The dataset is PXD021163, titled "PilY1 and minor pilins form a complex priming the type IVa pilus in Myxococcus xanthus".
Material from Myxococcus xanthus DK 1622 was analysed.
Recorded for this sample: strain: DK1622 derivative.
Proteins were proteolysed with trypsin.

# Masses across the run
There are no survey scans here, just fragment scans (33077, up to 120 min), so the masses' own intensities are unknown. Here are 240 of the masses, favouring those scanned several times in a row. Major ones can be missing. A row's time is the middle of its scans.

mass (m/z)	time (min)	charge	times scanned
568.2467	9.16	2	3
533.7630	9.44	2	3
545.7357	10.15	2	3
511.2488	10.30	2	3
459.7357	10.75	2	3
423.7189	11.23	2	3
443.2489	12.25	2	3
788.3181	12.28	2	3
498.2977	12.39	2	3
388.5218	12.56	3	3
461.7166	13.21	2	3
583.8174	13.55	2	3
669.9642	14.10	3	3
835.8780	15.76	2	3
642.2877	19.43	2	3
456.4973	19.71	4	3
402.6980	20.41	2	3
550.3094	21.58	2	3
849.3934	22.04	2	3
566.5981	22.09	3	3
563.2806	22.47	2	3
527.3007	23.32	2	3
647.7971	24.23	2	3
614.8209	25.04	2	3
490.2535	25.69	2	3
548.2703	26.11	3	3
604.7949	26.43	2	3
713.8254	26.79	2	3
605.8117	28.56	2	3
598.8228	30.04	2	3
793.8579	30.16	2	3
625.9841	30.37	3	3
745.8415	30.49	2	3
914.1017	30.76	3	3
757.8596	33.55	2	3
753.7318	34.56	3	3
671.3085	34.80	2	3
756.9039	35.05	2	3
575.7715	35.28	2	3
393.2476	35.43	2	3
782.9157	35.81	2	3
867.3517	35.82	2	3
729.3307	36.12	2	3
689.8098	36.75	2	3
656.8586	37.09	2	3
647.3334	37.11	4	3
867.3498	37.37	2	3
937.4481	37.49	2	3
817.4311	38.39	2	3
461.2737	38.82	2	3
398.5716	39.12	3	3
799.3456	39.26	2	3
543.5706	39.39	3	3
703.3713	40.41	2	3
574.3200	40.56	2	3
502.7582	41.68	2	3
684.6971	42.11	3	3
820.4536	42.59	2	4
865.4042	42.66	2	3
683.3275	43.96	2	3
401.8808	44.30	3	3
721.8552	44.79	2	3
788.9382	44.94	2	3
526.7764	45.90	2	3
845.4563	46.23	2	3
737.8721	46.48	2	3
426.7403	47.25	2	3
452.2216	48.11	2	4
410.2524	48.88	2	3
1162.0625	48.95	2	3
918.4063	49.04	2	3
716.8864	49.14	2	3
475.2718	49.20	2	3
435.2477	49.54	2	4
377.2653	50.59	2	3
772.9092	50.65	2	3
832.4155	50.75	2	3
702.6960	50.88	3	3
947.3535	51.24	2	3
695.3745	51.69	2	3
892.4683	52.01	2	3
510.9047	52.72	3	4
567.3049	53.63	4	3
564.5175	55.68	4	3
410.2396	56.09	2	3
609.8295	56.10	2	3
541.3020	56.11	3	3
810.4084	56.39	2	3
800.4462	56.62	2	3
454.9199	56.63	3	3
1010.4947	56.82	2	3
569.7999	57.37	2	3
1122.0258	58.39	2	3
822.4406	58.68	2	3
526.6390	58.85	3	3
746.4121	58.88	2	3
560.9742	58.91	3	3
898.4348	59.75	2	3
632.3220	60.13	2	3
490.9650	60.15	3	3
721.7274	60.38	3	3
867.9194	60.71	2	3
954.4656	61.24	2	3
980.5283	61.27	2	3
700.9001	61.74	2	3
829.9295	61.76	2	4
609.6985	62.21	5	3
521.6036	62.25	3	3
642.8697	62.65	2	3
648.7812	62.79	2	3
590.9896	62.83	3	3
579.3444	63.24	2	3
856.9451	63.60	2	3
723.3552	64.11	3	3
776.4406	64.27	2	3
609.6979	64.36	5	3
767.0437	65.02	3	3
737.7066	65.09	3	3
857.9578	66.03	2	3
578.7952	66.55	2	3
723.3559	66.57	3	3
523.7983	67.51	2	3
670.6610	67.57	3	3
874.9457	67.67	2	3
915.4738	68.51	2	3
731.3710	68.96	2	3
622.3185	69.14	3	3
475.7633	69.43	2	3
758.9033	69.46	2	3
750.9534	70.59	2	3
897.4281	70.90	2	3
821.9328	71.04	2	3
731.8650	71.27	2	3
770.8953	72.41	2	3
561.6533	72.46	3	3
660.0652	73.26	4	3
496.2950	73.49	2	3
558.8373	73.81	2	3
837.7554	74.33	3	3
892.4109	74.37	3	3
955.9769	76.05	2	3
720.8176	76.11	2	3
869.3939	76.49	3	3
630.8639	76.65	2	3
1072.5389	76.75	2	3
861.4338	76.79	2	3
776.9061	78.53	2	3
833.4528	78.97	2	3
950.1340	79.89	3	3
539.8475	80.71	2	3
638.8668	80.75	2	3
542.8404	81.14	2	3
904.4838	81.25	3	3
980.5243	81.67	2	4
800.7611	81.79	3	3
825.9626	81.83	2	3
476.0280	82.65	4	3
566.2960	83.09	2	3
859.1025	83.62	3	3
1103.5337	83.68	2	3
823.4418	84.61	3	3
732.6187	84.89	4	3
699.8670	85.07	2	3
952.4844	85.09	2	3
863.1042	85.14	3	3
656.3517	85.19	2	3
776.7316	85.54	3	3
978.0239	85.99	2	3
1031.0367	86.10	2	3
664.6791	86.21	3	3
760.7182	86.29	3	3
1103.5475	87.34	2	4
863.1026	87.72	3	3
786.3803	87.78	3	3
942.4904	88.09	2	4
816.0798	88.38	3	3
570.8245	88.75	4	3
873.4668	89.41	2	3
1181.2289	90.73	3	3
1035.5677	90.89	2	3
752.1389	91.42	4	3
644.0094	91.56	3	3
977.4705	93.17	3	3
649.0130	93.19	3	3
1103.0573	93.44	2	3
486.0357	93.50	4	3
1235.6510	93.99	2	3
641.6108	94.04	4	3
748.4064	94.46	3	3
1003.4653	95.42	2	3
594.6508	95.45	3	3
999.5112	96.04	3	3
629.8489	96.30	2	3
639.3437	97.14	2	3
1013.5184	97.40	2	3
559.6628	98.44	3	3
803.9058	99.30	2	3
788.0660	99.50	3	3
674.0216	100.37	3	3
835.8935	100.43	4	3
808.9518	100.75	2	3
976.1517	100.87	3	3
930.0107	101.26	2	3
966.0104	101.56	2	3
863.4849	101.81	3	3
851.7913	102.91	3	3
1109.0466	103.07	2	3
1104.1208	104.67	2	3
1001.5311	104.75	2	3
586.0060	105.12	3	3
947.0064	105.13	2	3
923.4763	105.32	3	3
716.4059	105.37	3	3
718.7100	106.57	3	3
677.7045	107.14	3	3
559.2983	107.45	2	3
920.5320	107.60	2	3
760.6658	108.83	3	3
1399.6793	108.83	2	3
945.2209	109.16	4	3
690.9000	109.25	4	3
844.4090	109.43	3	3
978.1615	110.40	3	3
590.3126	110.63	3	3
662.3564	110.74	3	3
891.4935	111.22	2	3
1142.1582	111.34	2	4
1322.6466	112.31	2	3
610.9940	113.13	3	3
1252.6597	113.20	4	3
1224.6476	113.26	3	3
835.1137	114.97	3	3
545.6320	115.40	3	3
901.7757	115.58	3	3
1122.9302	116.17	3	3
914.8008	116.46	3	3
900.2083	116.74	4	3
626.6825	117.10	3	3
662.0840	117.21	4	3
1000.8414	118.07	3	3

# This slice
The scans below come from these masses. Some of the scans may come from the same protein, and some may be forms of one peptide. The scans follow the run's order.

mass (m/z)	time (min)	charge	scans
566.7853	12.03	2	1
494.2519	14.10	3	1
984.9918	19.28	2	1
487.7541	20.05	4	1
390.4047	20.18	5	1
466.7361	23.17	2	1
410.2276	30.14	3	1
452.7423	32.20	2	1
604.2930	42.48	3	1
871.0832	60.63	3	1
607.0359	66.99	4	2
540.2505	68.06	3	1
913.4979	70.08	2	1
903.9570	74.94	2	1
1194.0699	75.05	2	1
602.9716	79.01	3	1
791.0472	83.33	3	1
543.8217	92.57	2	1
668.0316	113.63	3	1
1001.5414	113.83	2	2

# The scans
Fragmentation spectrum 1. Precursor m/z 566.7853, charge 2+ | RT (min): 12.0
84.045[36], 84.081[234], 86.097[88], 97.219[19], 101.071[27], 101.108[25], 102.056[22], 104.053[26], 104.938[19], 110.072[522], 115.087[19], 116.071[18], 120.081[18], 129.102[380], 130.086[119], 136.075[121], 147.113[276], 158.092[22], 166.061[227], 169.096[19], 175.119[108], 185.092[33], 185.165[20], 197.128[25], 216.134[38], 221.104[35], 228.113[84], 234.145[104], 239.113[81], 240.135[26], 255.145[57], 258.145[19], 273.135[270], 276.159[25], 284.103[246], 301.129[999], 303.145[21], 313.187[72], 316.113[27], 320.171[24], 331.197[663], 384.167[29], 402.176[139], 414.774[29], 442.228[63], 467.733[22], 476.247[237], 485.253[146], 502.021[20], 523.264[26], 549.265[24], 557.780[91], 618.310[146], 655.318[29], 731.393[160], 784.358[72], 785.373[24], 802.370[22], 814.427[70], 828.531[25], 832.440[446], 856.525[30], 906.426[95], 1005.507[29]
Peptide candidates:
- YHTLGTEPSK | secure, 99%
Annotation:
147.113,y1+
234.145,y2+
331.197,y3+
618.310,y6+
731.393,y7+
832.440,y8+
485.253,y9++
301.129,b2+
402.176,b3+
802.370,b7+
129.102,y1-H2O+
130.086,y1-NH3+
216.134,y2-H2O+
313.187,y3-H2O+
442.228,y4-H2O+
814.427,y8-H2O+
476.247,y9-H2O++
384.167,b3-H2O+
655.318,b6-H2O+
784.358,b7-H2O+
273.135,a2+
557.780,precursor-H2O++
185.092,int. PS
221.104,int. HT-H2O
239.113,int. HT
84.045,imm. E-H2O
84.081,imm. K-NH3
86.097,imm. L/I
101.108,imm. K
102.056,imm. E
110.072,imm. H
136.075,imm. Y

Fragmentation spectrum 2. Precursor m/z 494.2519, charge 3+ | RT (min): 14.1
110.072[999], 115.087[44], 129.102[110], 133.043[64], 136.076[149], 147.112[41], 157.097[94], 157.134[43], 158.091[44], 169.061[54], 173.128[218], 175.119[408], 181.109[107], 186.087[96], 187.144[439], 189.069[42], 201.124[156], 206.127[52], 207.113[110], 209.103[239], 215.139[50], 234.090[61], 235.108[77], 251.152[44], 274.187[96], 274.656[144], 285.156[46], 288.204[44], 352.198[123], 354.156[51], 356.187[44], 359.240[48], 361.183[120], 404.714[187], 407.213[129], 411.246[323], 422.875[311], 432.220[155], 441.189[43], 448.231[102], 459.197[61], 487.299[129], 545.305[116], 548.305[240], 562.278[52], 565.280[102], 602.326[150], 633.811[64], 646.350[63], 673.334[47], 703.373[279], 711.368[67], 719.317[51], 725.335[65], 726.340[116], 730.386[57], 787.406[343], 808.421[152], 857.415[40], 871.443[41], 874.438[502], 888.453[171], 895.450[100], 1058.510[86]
Peptide candidates:
- TLHAYSPYHHVR | secure, 99%
Annotation:
175.119,y1+
274.187,y2+
411.246,y3+
206.127,y3++
548.305,y4+
274.656,y4++
711.368,y5+
356.187,y5++
808.421,y6+
404.714,y6++
895.450,y7+
448.231,y7++
1058.510,y8+
565.280,y9++
633.811,y10++
422.875,y10+++
215.139,b2+
352.198,b3+
673.334,b6+
158.091,y1-NH3+
187.144,a2+
181.109,int. HA-CO
207.113,int. AY-CO
209.103,int. HA
235.108,int. AY
251.152,int. LH
459.197,int. HAYS
110.072,imm. H
136.076,imm. Y

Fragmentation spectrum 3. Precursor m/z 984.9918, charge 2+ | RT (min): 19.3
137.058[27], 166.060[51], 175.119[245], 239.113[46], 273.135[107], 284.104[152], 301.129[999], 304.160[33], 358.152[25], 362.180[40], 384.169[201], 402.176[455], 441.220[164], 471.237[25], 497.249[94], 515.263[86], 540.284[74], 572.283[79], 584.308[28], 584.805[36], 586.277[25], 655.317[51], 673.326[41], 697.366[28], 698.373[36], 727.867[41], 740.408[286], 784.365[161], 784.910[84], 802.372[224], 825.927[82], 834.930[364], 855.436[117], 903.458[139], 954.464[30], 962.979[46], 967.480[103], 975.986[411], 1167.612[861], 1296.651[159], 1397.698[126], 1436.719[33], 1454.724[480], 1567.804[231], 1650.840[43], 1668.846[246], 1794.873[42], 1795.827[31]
Relative to scan 1, this peptide measures about 836.41 Da heavier. The peaks in common include that scan's b2+, b3+ and b7+. Moved by the same mass, divided by the ion's charge: that scan's y3+ to 1167.612 (y10+ here), y6+ to 1454.724 (y13+ here), y7+ to 1567.804 (y14+ here), y8+ to 1668.846 (y15+ here), y9++ to 903.458 (y16++ here).
Peptide candidates:
- YHTLGTEPSKDTVVHER | secure, 99%
Annotation:
175.119,y1+
304.160,y2+
441.220,y3+
540.284,y4+
740.408,y6+
855.436,y7+
1167.612,y10+
584.308,y10++
1296.651,y11+
1397.698,y12+
1454.724,y13+
727.867,y13++
1567.804,y14+
1668.846,y15+
834.930,y15++
903.458,y16++
301.129,b2+
402.176,b3+
515.263,b4+
572.283,b5+
673.326,b6+
802.372,b7+
1794.873,b16+
1436.719,y13-H2O+
1650.840,y15-H2O+
825.927,y15-H2O++
384.169,b3-H2O+
497.249,b4-H2O+
655.317,b6-H2O+
784.365,b7-H2O+
273.135,a2+
975.986,precursor-H2O++
239.113,int. HT
584.805,y10++ isotope

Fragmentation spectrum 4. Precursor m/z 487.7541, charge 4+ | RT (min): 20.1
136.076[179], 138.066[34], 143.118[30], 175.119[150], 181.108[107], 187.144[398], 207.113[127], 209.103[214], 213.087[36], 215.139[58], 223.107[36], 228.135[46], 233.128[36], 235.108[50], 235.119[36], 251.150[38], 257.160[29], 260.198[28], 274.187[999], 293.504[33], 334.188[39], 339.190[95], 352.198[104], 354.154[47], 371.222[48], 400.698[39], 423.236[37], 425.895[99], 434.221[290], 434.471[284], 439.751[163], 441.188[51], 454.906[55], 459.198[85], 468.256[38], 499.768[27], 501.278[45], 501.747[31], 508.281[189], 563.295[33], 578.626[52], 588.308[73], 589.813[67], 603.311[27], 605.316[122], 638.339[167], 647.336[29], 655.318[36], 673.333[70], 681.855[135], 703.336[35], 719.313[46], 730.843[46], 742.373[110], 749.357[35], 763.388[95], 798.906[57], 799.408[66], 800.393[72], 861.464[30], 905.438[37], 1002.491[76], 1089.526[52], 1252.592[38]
Against scan 2, this peptide measures about 467.25 Da heavier. Recurring here: that scan's b2+, b3+, b6+, y1+ and y2+. Shifted by that mass, divided by the ion's charge: scan 2's y3++ to 439.751 (y7++ here), y4++ to 508.281 (y8++ here), y5++ to 589.813 (y9++ here), y6++ to 638.339 (y10++ here), y7++ to 681.855 (y11++ here).
Peptide candidates:
- TLHAYSPYHHVRPDVR | secure, 99%
Annotation:
175.119,y1+
274.187,y2+
371.222,y6++
439.751,y7++
293.504,y7+++
508.281,y8++
339.190,y8+++
589.813,y9++
638.339,y10++
425.895,y10+++
681.855,y11++
454.906,y11+++
763.388,y12++
798.906,y13++
578.626,y14+++
434.221,y14++++
215.139,b2+
352.198,b3+
423.236,b4+
673.333,b6+
257.160,y2-NH3+
468.256,y4-H2O+
861.464,y7-NH3+
499.768,y8-NH3++
334.188,b3-H2O+
655.318,b6-H2O+
187.144,a2+
181.108,int. HA-CO
207.113,int. AY-CO
209.103,int. HA
213.087,int. PD
235.108,int. AY
251.150,int. LH
459.198,int. HAYS
136.076,imm. Y
434.471,y14++++ isotope
799.408,y13++ isotope

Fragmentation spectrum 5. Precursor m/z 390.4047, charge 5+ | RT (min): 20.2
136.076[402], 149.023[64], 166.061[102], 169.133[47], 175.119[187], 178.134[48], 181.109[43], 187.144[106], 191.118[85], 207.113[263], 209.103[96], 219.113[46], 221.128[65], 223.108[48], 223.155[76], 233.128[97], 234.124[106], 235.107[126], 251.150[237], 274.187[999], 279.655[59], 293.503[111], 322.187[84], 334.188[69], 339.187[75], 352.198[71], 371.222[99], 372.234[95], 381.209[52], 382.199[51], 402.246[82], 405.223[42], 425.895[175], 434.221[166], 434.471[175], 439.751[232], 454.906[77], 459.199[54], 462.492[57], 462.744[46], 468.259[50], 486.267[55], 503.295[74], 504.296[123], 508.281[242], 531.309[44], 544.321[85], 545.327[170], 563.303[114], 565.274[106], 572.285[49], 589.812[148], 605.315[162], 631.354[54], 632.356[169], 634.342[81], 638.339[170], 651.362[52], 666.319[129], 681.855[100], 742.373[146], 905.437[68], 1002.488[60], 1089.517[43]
Same neutral mass as scan 4, in a different charge state and at about the same time. Recurring here: scan 4's y7+++, y8++, y8+++, y9++, y10++, y10+++, y11++ and y11+++.
Peptide candidates:
- TLHAYSPYHHVRPDVR | secure, 99%
Annotation:
175.119,y1+
274.187,y2+
486.267,y4+
371.222,y6++
439.751,y7++
293.503,y7+++
508.281,y8++
339.187,y8+++
589.812,y9++
638.339,y10++
425.895,y10+++
681.855,y11++
454.906,y11+++
352.198,b3+
468.259,y4-H2O+
334.188,b3-H2O+
405.223,b4-H2O+
187.144,a2+
181.109,int. HA-CO
207.113,int. AY-CO
209.103,int. HA
223.155,int. LH-CO
235.107,int. AY
251.150,int. LH
322.187,int. LHA
459.199,int. HAYS
136.076,imm. Y

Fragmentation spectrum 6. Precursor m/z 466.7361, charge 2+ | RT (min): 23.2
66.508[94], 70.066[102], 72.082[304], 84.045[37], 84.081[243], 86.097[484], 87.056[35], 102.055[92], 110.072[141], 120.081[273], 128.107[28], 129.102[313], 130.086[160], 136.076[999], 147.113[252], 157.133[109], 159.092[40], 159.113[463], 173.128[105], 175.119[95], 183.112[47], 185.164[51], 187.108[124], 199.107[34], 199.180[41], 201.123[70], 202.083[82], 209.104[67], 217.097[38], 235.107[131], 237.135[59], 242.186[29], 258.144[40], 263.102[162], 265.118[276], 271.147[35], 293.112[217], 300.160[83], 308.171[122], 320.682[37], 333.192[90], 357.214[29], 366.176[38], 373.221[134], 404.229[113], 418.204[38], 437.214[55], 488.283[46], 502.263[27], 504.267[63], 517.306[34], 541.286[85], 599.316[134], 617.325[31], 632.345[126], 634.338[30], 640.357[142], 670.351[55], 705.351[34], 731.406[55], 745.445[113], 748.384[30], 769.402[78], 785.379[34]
Peptide candidates:
- YEVHAWK | secure, 99%
Annotation:
147.113,y1+
333.192,y2+
404.229,y3+
541.286,y4+
271.147,y4++
640.357,y5+
320.682,y5++
769.402,y6+
293.112,b2+
129.102,y1-H2O+
130.086,y1-NH3+
265.118,a2+
308.171,int. VHA
366.176,int. EVH
437.214,int. EVHA
72.082,imm. V
84.045,imm. E-H2O
84.081,imm. K-NH3
102.055,imm. E
110.072,imm. H
136.076,imm. Y
159.092,imm. W

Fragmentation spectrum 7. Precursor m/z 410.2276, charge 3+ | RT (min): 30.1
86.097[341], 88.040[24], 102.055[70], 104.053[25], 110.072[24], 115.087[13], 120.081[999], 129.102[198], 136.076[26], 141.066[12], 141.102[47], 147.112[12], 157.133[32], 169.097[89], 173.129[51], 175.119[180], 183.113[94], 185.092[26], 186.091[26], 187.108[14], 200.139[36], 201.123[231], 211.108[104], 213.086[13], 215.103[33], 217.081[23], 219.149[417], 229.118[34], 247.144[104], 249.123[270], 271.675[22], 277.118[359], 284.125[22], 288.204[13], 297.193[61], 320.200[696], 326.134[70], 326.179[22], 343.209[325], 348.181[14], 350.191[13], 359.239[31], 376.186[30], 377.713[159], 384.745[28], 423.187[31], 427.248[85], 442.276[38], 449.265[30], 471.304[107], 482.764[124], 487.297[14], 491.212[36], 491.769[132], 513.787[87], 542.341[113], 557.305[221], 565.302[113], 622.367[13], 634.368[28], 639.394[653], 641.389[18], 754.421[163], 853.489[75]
Peptide candidates:
- VFEVDPAKPAR | secure, 99%
Annotation:
175.119,y1+
343.209,y3+
471.304,y4+
542.341,y5+
271.675,y5++
639.394,y6+
320.200,y6++
754.421,y7+
377.713,y7++
853.489,y8+
427.248,y8++
491.769,y9++
565.302,y10++
247.144,b2+
376.186,b3+
326.179,y3-NH3+
622.367,y6-NH3+
482.764,y9-H2O++
219.149,a2+
141.102,int. PA-CO
169.097,int. PA
185.092,int. DP-CO
187.108,int. VD-CO
200.139,int. AK
201.123,int. EV-CO
211.108,int. EV-H2O
213.086,int. DP
215.103,int. VD
229.118,int. EV
249.123,int. FE-CO
277.118,int. FE
284.125,int. DPA
297.193,int. PAK
491.212,int. FEVD
88.040,imm. D
102.055,imm. E
120.081,imm. F

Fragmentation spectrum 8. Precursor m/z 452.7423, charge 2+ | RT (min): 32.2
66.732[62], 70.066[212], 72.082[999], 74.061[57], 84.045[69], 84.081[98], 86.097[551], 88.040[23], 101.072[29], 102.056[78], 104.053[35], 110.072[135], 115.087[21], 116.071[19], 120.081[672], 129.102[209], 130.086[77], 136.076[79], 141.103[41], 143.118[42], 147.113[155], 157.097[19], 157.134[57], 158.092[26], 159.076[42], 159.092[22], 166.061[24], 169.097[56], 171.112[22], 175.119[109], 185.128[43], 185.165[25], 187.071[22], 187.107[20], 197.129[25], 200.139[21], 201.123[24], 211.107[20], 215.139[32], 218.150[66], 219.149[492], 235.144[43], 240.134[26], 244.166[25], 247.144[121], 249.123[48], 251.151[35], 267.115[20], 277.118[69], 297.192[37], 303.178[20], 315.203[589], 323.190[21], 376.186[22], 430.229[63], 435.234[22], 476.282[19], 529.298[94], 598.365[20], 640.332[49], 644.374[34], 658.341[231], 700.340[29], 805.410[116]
Against scan 7, this peptide measures about 324.19 Da lighter. Shared peaks include that scan's b2+ and b3+. Moved by the same mass: scan 7's y4+ to 147.113 (y1+ here), y5+ to 218.150 (y2+ here), y6+ to 315.203 (y3+ here), y7+ to 430.229 (y4+ here), y8+ to 529.298 (y5+ here).
Peptide candidates:
- VFEVDPAK | secure, 99%
Annotation:
147.113,y1+
218.150,y2+
315.203,y3+
430.229,y4+
529.298,y5+
658.341,y6+
805.410,y7+
247.144,b2+
376.186,b3+
129.102,y1-H2O+
130.086,y1-NH3+
200.139,y2-H2O+
201.123,y2-NH3+
297.192,y3-H2O+
640.332,y6-H2O+
219.149,a2+
141.103,int. PA-CO
169.097,int. PA
249.123,int. FE-CO
277.118,int. FE
70.066,imm. P
72.082,imm. V
84.045,imm. E-H2O
84.081,imm. K-NH3
88.040,imm. D
102.056,imm. E
120.081,imm. F

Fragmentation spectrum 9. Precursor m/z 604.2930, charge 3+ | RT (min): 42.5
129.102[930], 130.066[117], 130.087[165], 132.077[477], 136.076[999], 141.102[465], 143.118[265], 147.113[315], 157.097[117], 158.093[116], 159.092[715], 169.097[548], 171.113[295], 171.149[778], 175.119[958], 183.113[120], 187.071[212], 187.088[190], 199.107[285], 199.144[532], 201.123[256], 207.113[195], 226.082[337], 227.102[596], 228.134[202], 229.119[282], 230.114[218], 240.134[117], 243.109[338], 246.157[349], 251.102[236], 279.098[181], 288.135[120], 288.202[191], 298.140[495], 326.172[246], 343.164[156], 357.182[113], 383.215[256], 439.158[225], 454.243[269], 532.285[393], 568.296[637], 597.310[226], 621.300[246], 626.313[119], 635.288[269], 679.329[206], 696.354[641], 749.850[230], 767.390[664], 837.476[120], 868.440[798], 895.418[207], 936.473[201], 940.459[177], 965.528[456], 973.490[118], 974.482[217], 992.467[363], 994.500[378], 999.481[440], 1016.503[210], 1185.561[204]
Peptide candidates:
- APEVQTWMTAQNAHAR | secure, 99%
Annotation:
175.119,y1+
246.157,y2+
383.215,y3+
568.296,y5+
696.354,y6+
767.390,y7+
868.440,y8+
999.481,y9+
1185.561,y10+
169.097,b2+
298.140,b3+
626.313,b6+
158.093,y1-NH3+
679.329,y6-NH3+
635.288,y11-NH3++
141.102,a2+
326.172,int. PEV
159.092,imm. W

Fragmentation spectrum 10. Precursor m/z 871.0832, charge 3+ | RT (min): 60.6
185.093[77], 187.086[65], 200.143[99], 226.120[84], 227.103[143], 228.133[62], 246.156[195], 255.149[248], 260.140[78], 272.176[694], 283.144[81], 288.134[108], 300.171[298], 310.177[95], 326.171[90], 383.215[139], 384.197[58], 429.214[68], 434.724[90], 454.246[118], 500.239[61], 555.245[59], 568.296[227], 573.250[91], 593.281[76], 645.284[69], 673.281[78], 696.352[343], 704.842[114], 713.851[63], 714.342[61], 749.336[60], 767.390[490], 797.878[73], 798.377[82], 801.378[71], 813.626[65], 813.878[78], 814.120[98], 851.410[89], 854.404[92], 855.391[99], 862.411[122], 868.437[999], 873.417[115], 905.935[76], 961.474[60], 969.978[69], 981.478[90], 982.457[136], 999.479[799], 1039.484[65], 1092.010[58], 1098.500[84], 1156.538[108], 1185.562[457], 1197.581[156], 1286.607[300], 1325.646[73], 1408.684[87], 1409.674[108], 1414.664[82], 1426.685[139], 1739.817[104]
Compared with scan 9, the neutral mass is about 800.37 Da heavier. Shared peaks include that scan's y2+, y3+, y5+, y6+, y7+, y8+, y9+ and y10+. Shifted by that mass: that scan's b3+ to 1098.500 (b9+ here), b6+ to 1426.685 (b12+ here).
Peptide candidates:
- WLEDEKAPEVQTWMTAQNAHAR | secure, 99%
Annotation:
246.156,y2+
383.215,y3+
454.246,y4+
568.296,y5+
696.352,y6+
767.390,y7+
384.197,y7++
868.437,y8+
434.724,y8++
999.479,y9+
500.239,y9++
1185.562,y10+
593.281,y10++
1286.607,y11+
1414.664,y12+
1739.817,y15+
905.935,y16++
969.978,y17++
1092.010,y19++
1156.538,y20++
300.171,b2+
429.214,b3+
673.281,b5+
801.378,b6+
1098.500,b9+
1197.581,b10+
1325.646,b11+
1426.685,b12+
713.851,b12++
851.410,y8-NH3+
981.478,y9-H2O+
982.457,y9-NH3+
961.474,y17-NH3++
854.404,b7-H2O+
855.391,b7-NH3+
1408.684,b12-H2O+
704.842,b12-H2O++
797.878,b13-H2O++
798.377,b13-NH3++
272.176,a2+
645.284,a5+
227.103,int. PE
228.133,int. VQ
260.140,int. TW-CO
288.134,int. TW
326.171,int. PEV

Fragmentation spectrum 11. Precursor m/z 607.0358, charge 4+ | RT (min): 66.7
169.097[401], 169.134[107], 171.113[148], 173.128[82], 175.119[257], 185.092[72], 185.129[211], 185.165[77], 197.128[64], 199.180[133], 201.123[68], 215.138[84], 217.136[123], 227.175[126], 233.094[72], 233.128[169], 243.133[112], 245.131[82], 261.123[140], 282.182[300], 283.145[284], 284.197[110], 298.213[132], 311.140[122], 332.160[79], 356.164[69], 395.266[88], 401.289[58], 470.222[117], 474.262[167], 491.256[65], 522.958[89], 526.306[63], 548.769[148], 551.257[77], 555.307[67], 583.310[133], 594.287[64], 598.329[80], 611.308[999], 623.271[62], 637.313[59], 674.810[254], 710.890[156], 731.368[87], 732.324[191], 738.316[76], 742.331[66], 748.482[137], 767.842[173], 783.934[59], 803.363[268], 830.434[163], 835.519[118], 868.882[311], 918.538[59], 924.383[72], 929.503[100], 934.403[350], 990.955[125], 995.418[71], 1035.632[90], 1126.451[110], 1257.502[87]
Peptide candidates:
- YPALLMMAADHDDRVDPMHAR | secure, 99%
Annotation:
175.119,y1+
611.308,y5+
491.256,y8++
548.769,y9++
674.810,y11++
732.324,y12++
767.842,y13++
803.363,y14++
868.882,y15++
934.403,y16++
623.271,y16+++
261.123,b2+
332.160,b3+
594.287,y5-NH3+
233.128,a2+
169.097,int. PA
185.129,int. AL
199.180,int. LL-CO
217.136,int. LM-CO
227.175,int. LL
245.131,int. LM
282.182,int. PAL
298.213,int. ALL
395.266,int. PALL
526.306,int. PALLM

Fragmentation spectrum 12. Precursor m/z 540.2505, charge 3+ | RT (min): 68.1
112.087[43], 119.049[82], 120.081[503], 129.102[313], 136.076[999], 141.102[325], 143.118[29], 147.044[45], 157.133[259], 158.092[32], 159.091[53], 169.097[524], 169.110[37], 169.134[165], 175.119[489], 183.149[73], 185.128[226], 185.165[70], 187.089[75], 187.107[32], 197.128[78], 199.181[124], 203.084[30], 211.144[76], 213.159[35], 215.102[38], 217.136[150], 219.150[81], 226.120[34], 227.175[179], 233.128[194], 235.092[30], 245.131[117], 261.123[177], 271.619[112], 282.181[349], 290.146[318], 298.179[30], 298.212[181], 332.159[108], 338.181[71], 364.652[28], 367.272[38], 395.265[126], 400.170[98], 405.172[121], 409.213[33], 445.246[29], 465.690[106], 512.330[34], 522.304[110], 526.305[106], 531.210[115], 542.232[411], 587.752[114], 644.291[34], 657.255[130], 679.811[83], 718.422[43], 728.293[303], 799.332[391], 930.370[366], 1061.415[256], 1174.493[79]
Relative to scan 11, this peptide measures about 806.38 Da lighter. Shared peaks include that scan's b2+, b3+ and y1+. Shifted by that mass, divided by the ion's charge: scan 11's y11++ to 271.619 (y4++ here), y13++ to 364.652 (y6++ here), y14++ to 400.170 (y7++ here), y15++ to 465.690 (y8++ here), y16++ to 531.210 (y9++ here).
Peptide candidates:
- YPALLMMAADHDDR | secure, 99%
Annotation:
175.119,y1+
290.146,y2+
405.172,y3+
542.232,y4+
271.619,y4++
657.255,y5+
728.293,y6+
364.652,y6++
799.332,y7+
400.170,y7++
930.370,y8+
465.690,y8++
1061.415,y9+
531.210,y9++
1174.493,y10+
587.752,y10++
644.291,y11++
679.811,y12++
261.123,b2+
332.159,b3+
445.246,b4+
158.092,y1-NH3+
233.128,a2+
141.102,int. PA-CO
157.133,int. AL-CO
169.097,int. PA
185.128,int. AL
199.181,int. LL-CO
203.084,int. MA
217.136,int. LM-CO
227.175,int. LL
245.131,int. LM
282.181,int. PAL
298.212,int. ALL
395.265,int. PALL
526.305,int. PALLM
112.087,imm. R-NH3
136.076,imm. Y

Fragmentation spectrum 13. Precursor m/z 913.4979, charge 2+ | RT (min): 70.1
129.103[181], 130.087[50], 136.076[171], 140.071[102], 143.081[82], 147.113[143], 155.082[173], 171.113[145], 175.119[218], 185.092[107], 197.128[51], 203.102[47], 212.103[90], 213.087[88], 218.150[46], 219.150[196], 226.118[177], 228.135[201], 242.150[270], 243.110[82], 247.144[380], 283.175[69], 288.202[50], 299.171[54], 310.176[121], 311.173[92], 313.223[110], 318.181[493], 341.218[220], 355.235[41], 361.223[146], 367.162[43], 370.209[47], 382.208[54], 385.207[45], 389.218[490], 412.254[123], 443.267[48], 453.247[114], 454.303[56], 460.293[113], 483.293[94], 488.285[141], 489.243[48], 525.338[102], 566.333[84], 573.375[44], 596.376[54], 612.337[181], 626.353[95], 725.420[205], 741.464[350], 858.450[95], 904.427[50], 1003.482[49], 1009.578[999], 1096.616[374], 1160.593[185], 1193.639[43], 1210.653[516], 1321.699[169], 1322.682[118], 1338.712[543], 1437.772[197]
Peptide candidates:
- FVAAVQNSPGNPATALLR | secure, 99%
Annotation:
175.119,y1+
288.202,y2+
573.375,y5+
741.464,y7+
1009.578,y10+
1096.616,y11+
1210.653,y12+
1338.712,y13+
1437.772,y14+
247.144,b2+
318.181,b3+
389.218,b4+
488.285,b5+
1193.639,y12-NH3+
1321.699,y13-NH3+
219.150,a2+
361.223,a4+
460.293,a5+
143.081,int. AA
155.082,int. PG
171.113,int. VA
185.092,int. SP
212.103,int. NP
228.135,int. VQ
242.150,int. VAA
243.110,int. QN
299.171,int. AVQ
341.218,int. VAAV
370.209,int. AAVQ

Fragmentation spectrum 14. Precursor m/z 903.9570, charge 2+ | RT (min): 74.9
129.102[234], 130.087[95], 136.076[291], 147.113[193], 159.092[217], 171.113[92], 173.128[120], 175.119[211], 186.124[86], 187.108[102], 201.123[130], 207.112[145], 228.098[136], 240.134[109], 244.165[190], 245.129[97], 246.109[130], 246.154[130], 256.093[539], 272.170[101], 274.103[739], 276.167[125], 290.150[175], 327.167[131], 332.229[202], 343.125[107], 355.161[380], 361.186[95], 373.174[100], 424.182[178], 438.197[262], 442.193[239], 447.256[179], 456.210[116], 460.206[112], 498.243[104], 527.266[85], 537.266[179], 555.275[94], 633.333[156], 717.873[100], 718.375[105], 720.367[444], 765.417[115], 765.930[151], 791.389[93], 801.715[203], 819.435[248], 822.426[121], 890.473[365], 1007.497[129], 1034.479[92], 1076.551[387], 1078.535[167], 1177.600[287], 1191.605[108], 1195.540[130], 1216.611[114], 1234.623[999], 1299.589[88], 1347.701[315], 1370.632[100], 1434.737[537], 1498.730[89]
Peptide candidates:
- DGTVSLGTWAVSWDGKK | secure, 99%
Annotation:
147.113,y1+
332.229,y3+
447.256,y4+
633.333,y5+
720.367,y6+
819.435,y7+
890.473,y8+
1076.551,y9+
1177.600,y10+
1234.623,y11+
1347.701,y12+
1434.737,y13+
717.873,y13++
274.103,b3+
373.174,b4+
460.206,b5+
129.102,y1-H2O+
130.087,y1-NH3+
1216.611,y11-H2O+
256.093,b3-H2O+
355.161,b4-H2O+
442.193,b5-H2O+
555.275,b6-H2O+
246.109,a3+
171.113,int. LG
173.128,int. TV-CO
186.124,int. GK
187.108,int. VS
201.123,int. TV
159.092,imm. W
718.375,y13++ isotope

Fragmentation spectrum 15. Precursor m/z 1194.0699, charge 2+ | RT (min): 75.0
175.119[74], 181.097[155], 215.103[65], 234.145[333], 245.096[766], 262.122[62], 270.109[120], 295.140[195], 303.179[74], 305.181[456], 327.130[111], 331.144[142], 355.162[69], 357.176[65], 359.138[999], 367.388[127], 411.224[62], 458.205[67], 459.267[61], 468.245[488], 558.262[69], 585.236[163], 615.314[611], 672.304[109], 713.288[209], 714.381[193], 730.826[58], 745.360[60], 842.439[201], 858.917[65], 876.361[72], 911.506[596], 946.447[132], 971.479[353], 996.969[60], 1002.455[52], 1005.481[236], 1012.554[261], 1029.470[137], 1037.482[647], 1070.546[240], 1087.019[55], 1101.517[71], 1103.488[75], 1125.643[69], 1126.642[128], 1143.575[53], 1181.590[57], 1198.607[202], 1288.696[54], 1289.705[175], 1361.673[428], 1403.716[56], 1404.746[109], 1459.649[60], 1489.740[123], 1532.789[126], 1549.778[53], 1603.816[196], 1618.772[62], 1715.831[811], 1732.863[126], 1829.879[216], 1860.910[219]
Peptide candidates:
- VDVPM[Oxidation]NPEQYQVEQVFYASK | secure, 99%
Annotation:
234.145,y2+
305.181,y3+
468.245,y4+
615.314,y5+
714.381,y6+
842.439,y7+
971.479,y8+
1070.546,y9+
1198.607,y10+
1361.673,y11+
1489.740,y12+
1618.772,y13+
1715.831,y14+
1829.879,y15+
1037.482,y17++
1087.019,y18++
215.103,b2+
411.224,b4+
558.262,b5+
672.304,b6+
1181.590,y10-NH3+
1005.481,y17-CH4SO++
245.096,int. PM[Oxidation]
355.162,int. PEQ
357.176,int. QVE
359.138,int. PM[Oxidation]N
458.205,int. VPM[Oxidation]N
585.236,int. PM[Oxidation]NPE
713.288,int. PM[Oxidation]NPEQ

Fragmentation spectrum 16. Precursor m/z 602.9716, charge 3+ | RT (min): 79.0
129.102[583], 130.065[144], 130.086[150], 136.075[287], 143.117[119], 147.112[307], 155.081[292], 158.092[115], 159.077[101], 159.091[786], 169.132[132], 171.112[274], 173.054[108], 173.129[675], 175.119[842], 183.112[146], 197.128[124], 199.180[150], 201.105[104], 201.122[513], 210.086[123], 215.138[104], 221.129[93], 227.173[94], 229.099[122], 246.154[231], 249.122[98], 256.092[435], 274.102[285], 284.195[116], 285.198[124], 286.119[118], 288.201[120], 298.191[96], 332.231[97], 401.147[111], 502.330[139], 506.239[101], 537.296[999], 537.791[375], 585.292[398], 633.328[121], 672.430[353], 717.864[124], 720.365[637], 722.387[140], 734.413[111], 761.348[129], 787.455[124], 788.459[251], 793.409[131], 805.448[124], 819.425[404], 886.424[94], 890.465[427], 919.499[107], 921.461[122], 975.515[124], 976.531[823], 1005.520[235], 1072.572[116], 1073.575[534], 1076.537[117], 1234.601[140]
The same neutral mass as scan 14, in a different charge state, but 4 min later. The peaks in common include scan 14's y3+, y5+, y6+, y7+, y8+, y9+, y11+ and y13++.
Peptide candidates:
- DGTVSLGTWAVSWDGKK | secure, 99%
Annotation:
147.112,y1+
332.231,y3+
633.328,y5+
720.365,y6+
819.425,y7+
890.465,y8+
1076.537,y9+
1234.601,y11+
717.864,y13++
173.054,b2+
274.102,b3+
129.102,y1-H2O+
130.086,y1-NH3+
256.092,b3-H2O+
159.091,imm. W

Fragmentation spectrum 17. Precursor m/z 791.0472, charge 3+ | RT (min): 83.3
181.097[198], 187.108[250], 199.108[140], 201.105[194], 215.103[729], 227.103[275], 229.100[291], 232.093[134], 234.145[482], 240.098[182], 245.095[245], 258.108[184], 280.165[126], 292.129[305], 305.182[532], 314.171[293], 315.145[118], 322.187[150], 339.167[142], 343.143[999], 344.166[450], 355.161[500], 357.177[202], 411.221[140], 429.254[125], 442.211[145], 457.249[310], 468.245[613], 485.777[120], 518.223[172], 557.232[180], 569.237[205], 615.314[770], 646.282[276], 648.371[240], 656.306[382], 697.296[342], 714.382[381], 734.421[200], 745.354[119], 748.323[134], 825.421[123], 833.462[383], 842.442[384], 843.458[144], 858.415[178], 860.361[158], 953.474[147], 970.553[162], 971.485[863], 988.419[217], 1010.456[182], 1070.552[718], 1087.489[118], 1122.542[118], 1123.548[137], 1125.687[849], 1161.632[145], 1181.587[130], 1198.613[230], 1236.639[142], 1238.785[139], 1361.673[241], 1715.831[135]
Compared with scan 15, this peptide measures about 16.01 Da lighter. Recurring here: that scan's y5+, y6+, y7+, y8+, y9+, y10+, y11+ and y14+. Shifted by that mass: that scan's b6+ to 656.306.
Peptide candidates:
- VDVPMNPEQYQVEQVFYASK | secure, 99%
Annotation:
234.145,y2+
305.182,y3+
468.245,y4+
615.314,y5+
714.382,y6+
842.442,y7+
971.485,y8+
1070.552,y9+
1198.613,y10+
1361.673,y11+
1715.831,y14+
858.415,y14++
215.103,b2+
314.171,b3+
411.221,b4+
656.306,b6+
1010.456,b9+
825.421,y7-NH3+
953.474,y8-H2O+
1181.587,y10-NH3+
187.108,a2+
199.108,int. PE-CO
201.105,int. PM-CO
227.103,int. PE
229.100,int. PM
240.098,int. EQ-H2O
258.108,int. EQ
292.129,int. QY
339.167,int. QVE-H2O
343.143,int. PMN
355.161,int. PEQ
357.177,int. QVE
442.211,int. VPMN
518.223,int. PEQY
569.237,int. PMNPE
646.282,int. PEQYQ
697.296,int. PMNPEQ
745.354,int. PEQYQV

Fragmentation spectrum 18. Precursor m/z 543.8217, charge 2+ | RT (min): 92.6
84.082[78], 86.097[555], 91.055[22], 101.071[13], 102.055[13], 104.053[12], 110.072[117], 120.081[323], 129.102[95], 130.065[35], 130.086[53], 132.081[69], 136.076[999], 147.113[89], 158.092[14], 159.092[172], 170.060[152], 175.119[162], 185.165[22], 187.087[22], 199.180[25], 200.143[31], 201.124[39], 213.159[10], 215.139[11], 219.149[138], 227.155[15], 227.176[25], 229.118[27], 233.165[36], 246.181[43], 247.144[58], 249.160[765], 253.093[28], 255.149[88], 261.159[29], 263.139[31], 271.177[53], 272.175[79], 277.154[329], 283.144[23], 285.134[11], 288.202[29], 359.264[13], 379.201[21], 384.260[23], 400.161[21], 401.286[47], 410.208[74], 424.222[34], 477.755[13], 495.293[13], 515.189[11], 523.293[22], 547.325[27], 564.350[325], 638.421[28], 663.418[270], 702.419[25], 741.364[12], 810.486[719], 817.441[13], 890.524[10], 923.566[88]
Peptide candidates:
- YLFVYILR | secure, 99%
Annotation:
175.119,y1+
288.202,y2+
401.286,y3+
564.350,y4+
663.418,y5+
810.486,y6+
923.566,y7+
277.154,b2+
424.222,b3+
523.293,b4+
158.092,y1-NH3+
271.177,y2-NH3+
384.260,y3-NH3+
547.325,y4-NH3+
249.160,a2+
495.293,a4+
199.180,int. IL-CO
219.149,int. FV-CO
227.176,int. IL
233.165,int. LF-CO
247.144,int. FV
261.159,int. LF
263.139,int. VY
410.208,int. FVY
86.097,imm. L/I
120.081,imm. F
136.076,imm. Y

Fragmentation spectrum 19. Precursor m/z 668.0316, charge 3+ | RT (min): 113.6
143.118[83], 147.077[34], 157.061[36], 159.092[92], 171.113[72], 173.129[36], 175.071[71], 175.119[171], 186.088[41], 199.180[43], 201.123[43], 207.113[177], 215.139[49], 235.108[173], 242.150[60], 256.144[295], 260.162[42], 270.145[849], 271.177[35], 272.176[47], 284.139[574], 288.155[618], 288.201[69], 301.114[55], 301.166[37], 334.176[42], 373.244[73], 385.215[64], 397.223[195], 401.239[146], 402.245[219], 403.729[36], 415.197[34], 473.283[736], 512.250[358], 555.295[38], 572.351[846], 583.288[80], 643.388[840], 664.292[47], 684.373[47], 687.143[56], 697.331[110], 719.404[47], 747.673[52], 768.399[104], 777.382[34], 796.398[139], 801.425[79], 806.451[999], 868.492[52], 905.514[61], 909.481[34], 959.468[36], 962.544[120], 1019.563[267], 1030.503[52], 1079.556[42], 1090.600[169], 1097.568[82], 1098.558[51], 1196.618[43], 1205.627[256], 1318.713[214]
Peptide candidates:
- SSILPWLDAGGVYAVANLR | secure, 99%
Annotation:
175.119,y1+
288.201,y2+
402.245,y3+
473.283,y4+
572.351,y5+
643.388,y6+
806.451,y7+
403.729,y7++
905.514,y8+
962.544,y9+
1019.563,y10+
1090.600,y11+
1205.627,y12+
1318.713,y13+
801.425,y15++
175.071,b2+
288.155,b3+
401.239,b4+
684.373,b6+
1097.568,b11+
271.177,y2-NH3+
385.215,y3-NH3+
157.061,b2-H2O+
270.145,b3-H2O+
1079.556,b11-H2O+
147.077,a2+
260.162,a3+
373.244,a4+
143.118,int. AV-CO
171.113,int. AV
173.129,int. SI-CO
186.088,int. AN
201.123,int. SI
207.113,int. YA-CO
235.108,int. YA
242.150,int. AVA
256.144,int. PW-CO
284.139,int. PW
301.114,int. DAGG
334.176,int. VYA
397.223,int. LPW
415.197,int. WLD
512.250,int. PWLD
583.288,int. PWLDA
159.092,imm. W

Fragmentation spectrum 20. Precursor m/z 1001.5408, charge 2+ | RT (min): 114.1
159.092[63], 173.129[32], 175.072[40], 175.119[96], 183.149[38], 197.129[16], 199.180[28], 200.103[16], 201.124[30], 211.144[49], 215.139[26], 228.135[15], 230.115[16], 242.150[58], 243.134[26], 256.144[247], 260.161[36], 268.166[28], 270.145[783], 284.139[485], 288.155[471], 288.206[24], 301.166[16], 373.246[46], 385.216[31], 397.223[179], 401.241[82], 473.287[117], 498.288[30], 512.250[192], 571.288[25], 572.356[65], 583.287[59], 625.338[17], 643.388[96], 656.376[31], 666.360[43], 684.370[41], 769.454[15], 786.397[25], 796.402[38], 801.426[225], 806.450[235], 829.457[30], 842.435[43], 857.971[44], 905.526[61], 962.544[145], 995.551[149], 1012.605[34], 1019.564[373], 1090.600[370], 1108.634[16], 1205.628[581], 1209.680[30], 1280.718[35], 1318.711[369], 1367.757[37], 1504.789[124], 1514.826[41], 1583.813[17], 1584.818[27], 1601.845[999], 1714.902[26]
The same neutral mass as scan 19, at another charge and at about the same time. Recurring here: scan 19's y7+, y8+, y9+, y10+, y11+, y12+, y13+ and y15++.
Peptide candidates:
- SSILPWLDAGGVYAVANLR | secure, 99%
Annotation:
175.119,y1+
288.206,y2+
473.287,y4+
572.356,y5+
643.388,y6+
806.450,y7+
905.526,y8+
962.544,y9+
1019.564,y10+
1090.600,y11+
1205.628,y12+
1318.711,y13+
1504.789,y14+
1601.845,y15+
801.426,y15++
857.971,y16++
175.072,b2+
288.155,b3+
401.241,b4+
498.288,b5+
684.370,b6+
1714.902,b17+
385.216,y3-NH3+
1584.818,y15-NH3+
270.145,b3-H2O+
666.360,b6-H2O+
260.161,a3+
373.246,a4+
656.376,a6+
173.129,int. SI-CO
183.149,int. LP-CO
201.124,int. SI
211.144,int. LP
228.135,int. NL
242.150,int. AVA
256.144,int. PW-CO
284.139,int. PW
397.223,int. LPW
512.250,int. PWLD
583.287,int. PWLDA
159.092,imm. W

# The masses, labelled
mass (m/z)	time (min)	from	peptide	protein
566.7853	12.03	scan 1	YHTLGTEPSK	pep
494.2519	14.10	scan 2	TLHAYSPYHHVR	pep
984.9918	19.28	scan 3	YHTLGTEPSKDTVVHER	pep
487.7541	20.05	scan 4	TLHAYSPYHHVRPDVR	pep
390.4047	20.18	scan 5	TLHAYSPYHHVRPDVR	pep
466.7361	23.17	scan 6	YEVHAWK	pep
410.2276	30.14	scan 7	VFEVDPAKPAR	pep
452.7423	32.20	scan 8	VFEVDPAK	pep
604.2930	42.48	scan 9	APEVQTWMTAQNAHAR	pep
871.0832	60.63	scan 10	WLEDEKAPEVQTWMTAQNAHAR	pep
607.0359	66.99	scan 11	YPALLMMAADHDDRVDPMHAR	pep
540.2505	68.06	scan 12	YPALLMMAADHDDR	pep
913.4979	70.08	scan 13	FVAAVQNSPGNPATALLR	pep
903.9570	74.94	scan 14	DGTVSLGTWAVSWDGKK	pep
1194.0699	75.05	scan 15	VDVPM[Oxidation]NPEQYQVEQVFYASK	pep
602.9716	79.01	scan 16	DGTVSLGTWAVSWDGKK	pep
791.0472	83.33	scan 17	VDVPMNPEQYQVEQVFYASK	pep
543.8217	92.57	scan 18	YLFVYILR	pep
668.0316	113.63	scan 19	SSILPWLDAGGVYAVANLR	pep
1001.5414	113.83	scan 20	SSILPWLDAGGVYAVANLR	pep

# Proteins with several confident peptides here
- Scans 1, 2, 3, 4, 5, 6, 7, 8, 9, 10, 11, 12, 13, 14, 15, 16, 17, 18, 19 and 20: 16 peptides of prolyl oligopeptidase (pep, Q1DAS8). These scans cover residues 26-47, 118-134, 206-222, 240-247, 275-281, 297-307, 406-425, 466-484, 589-625 and 627-644 of its 689 residues.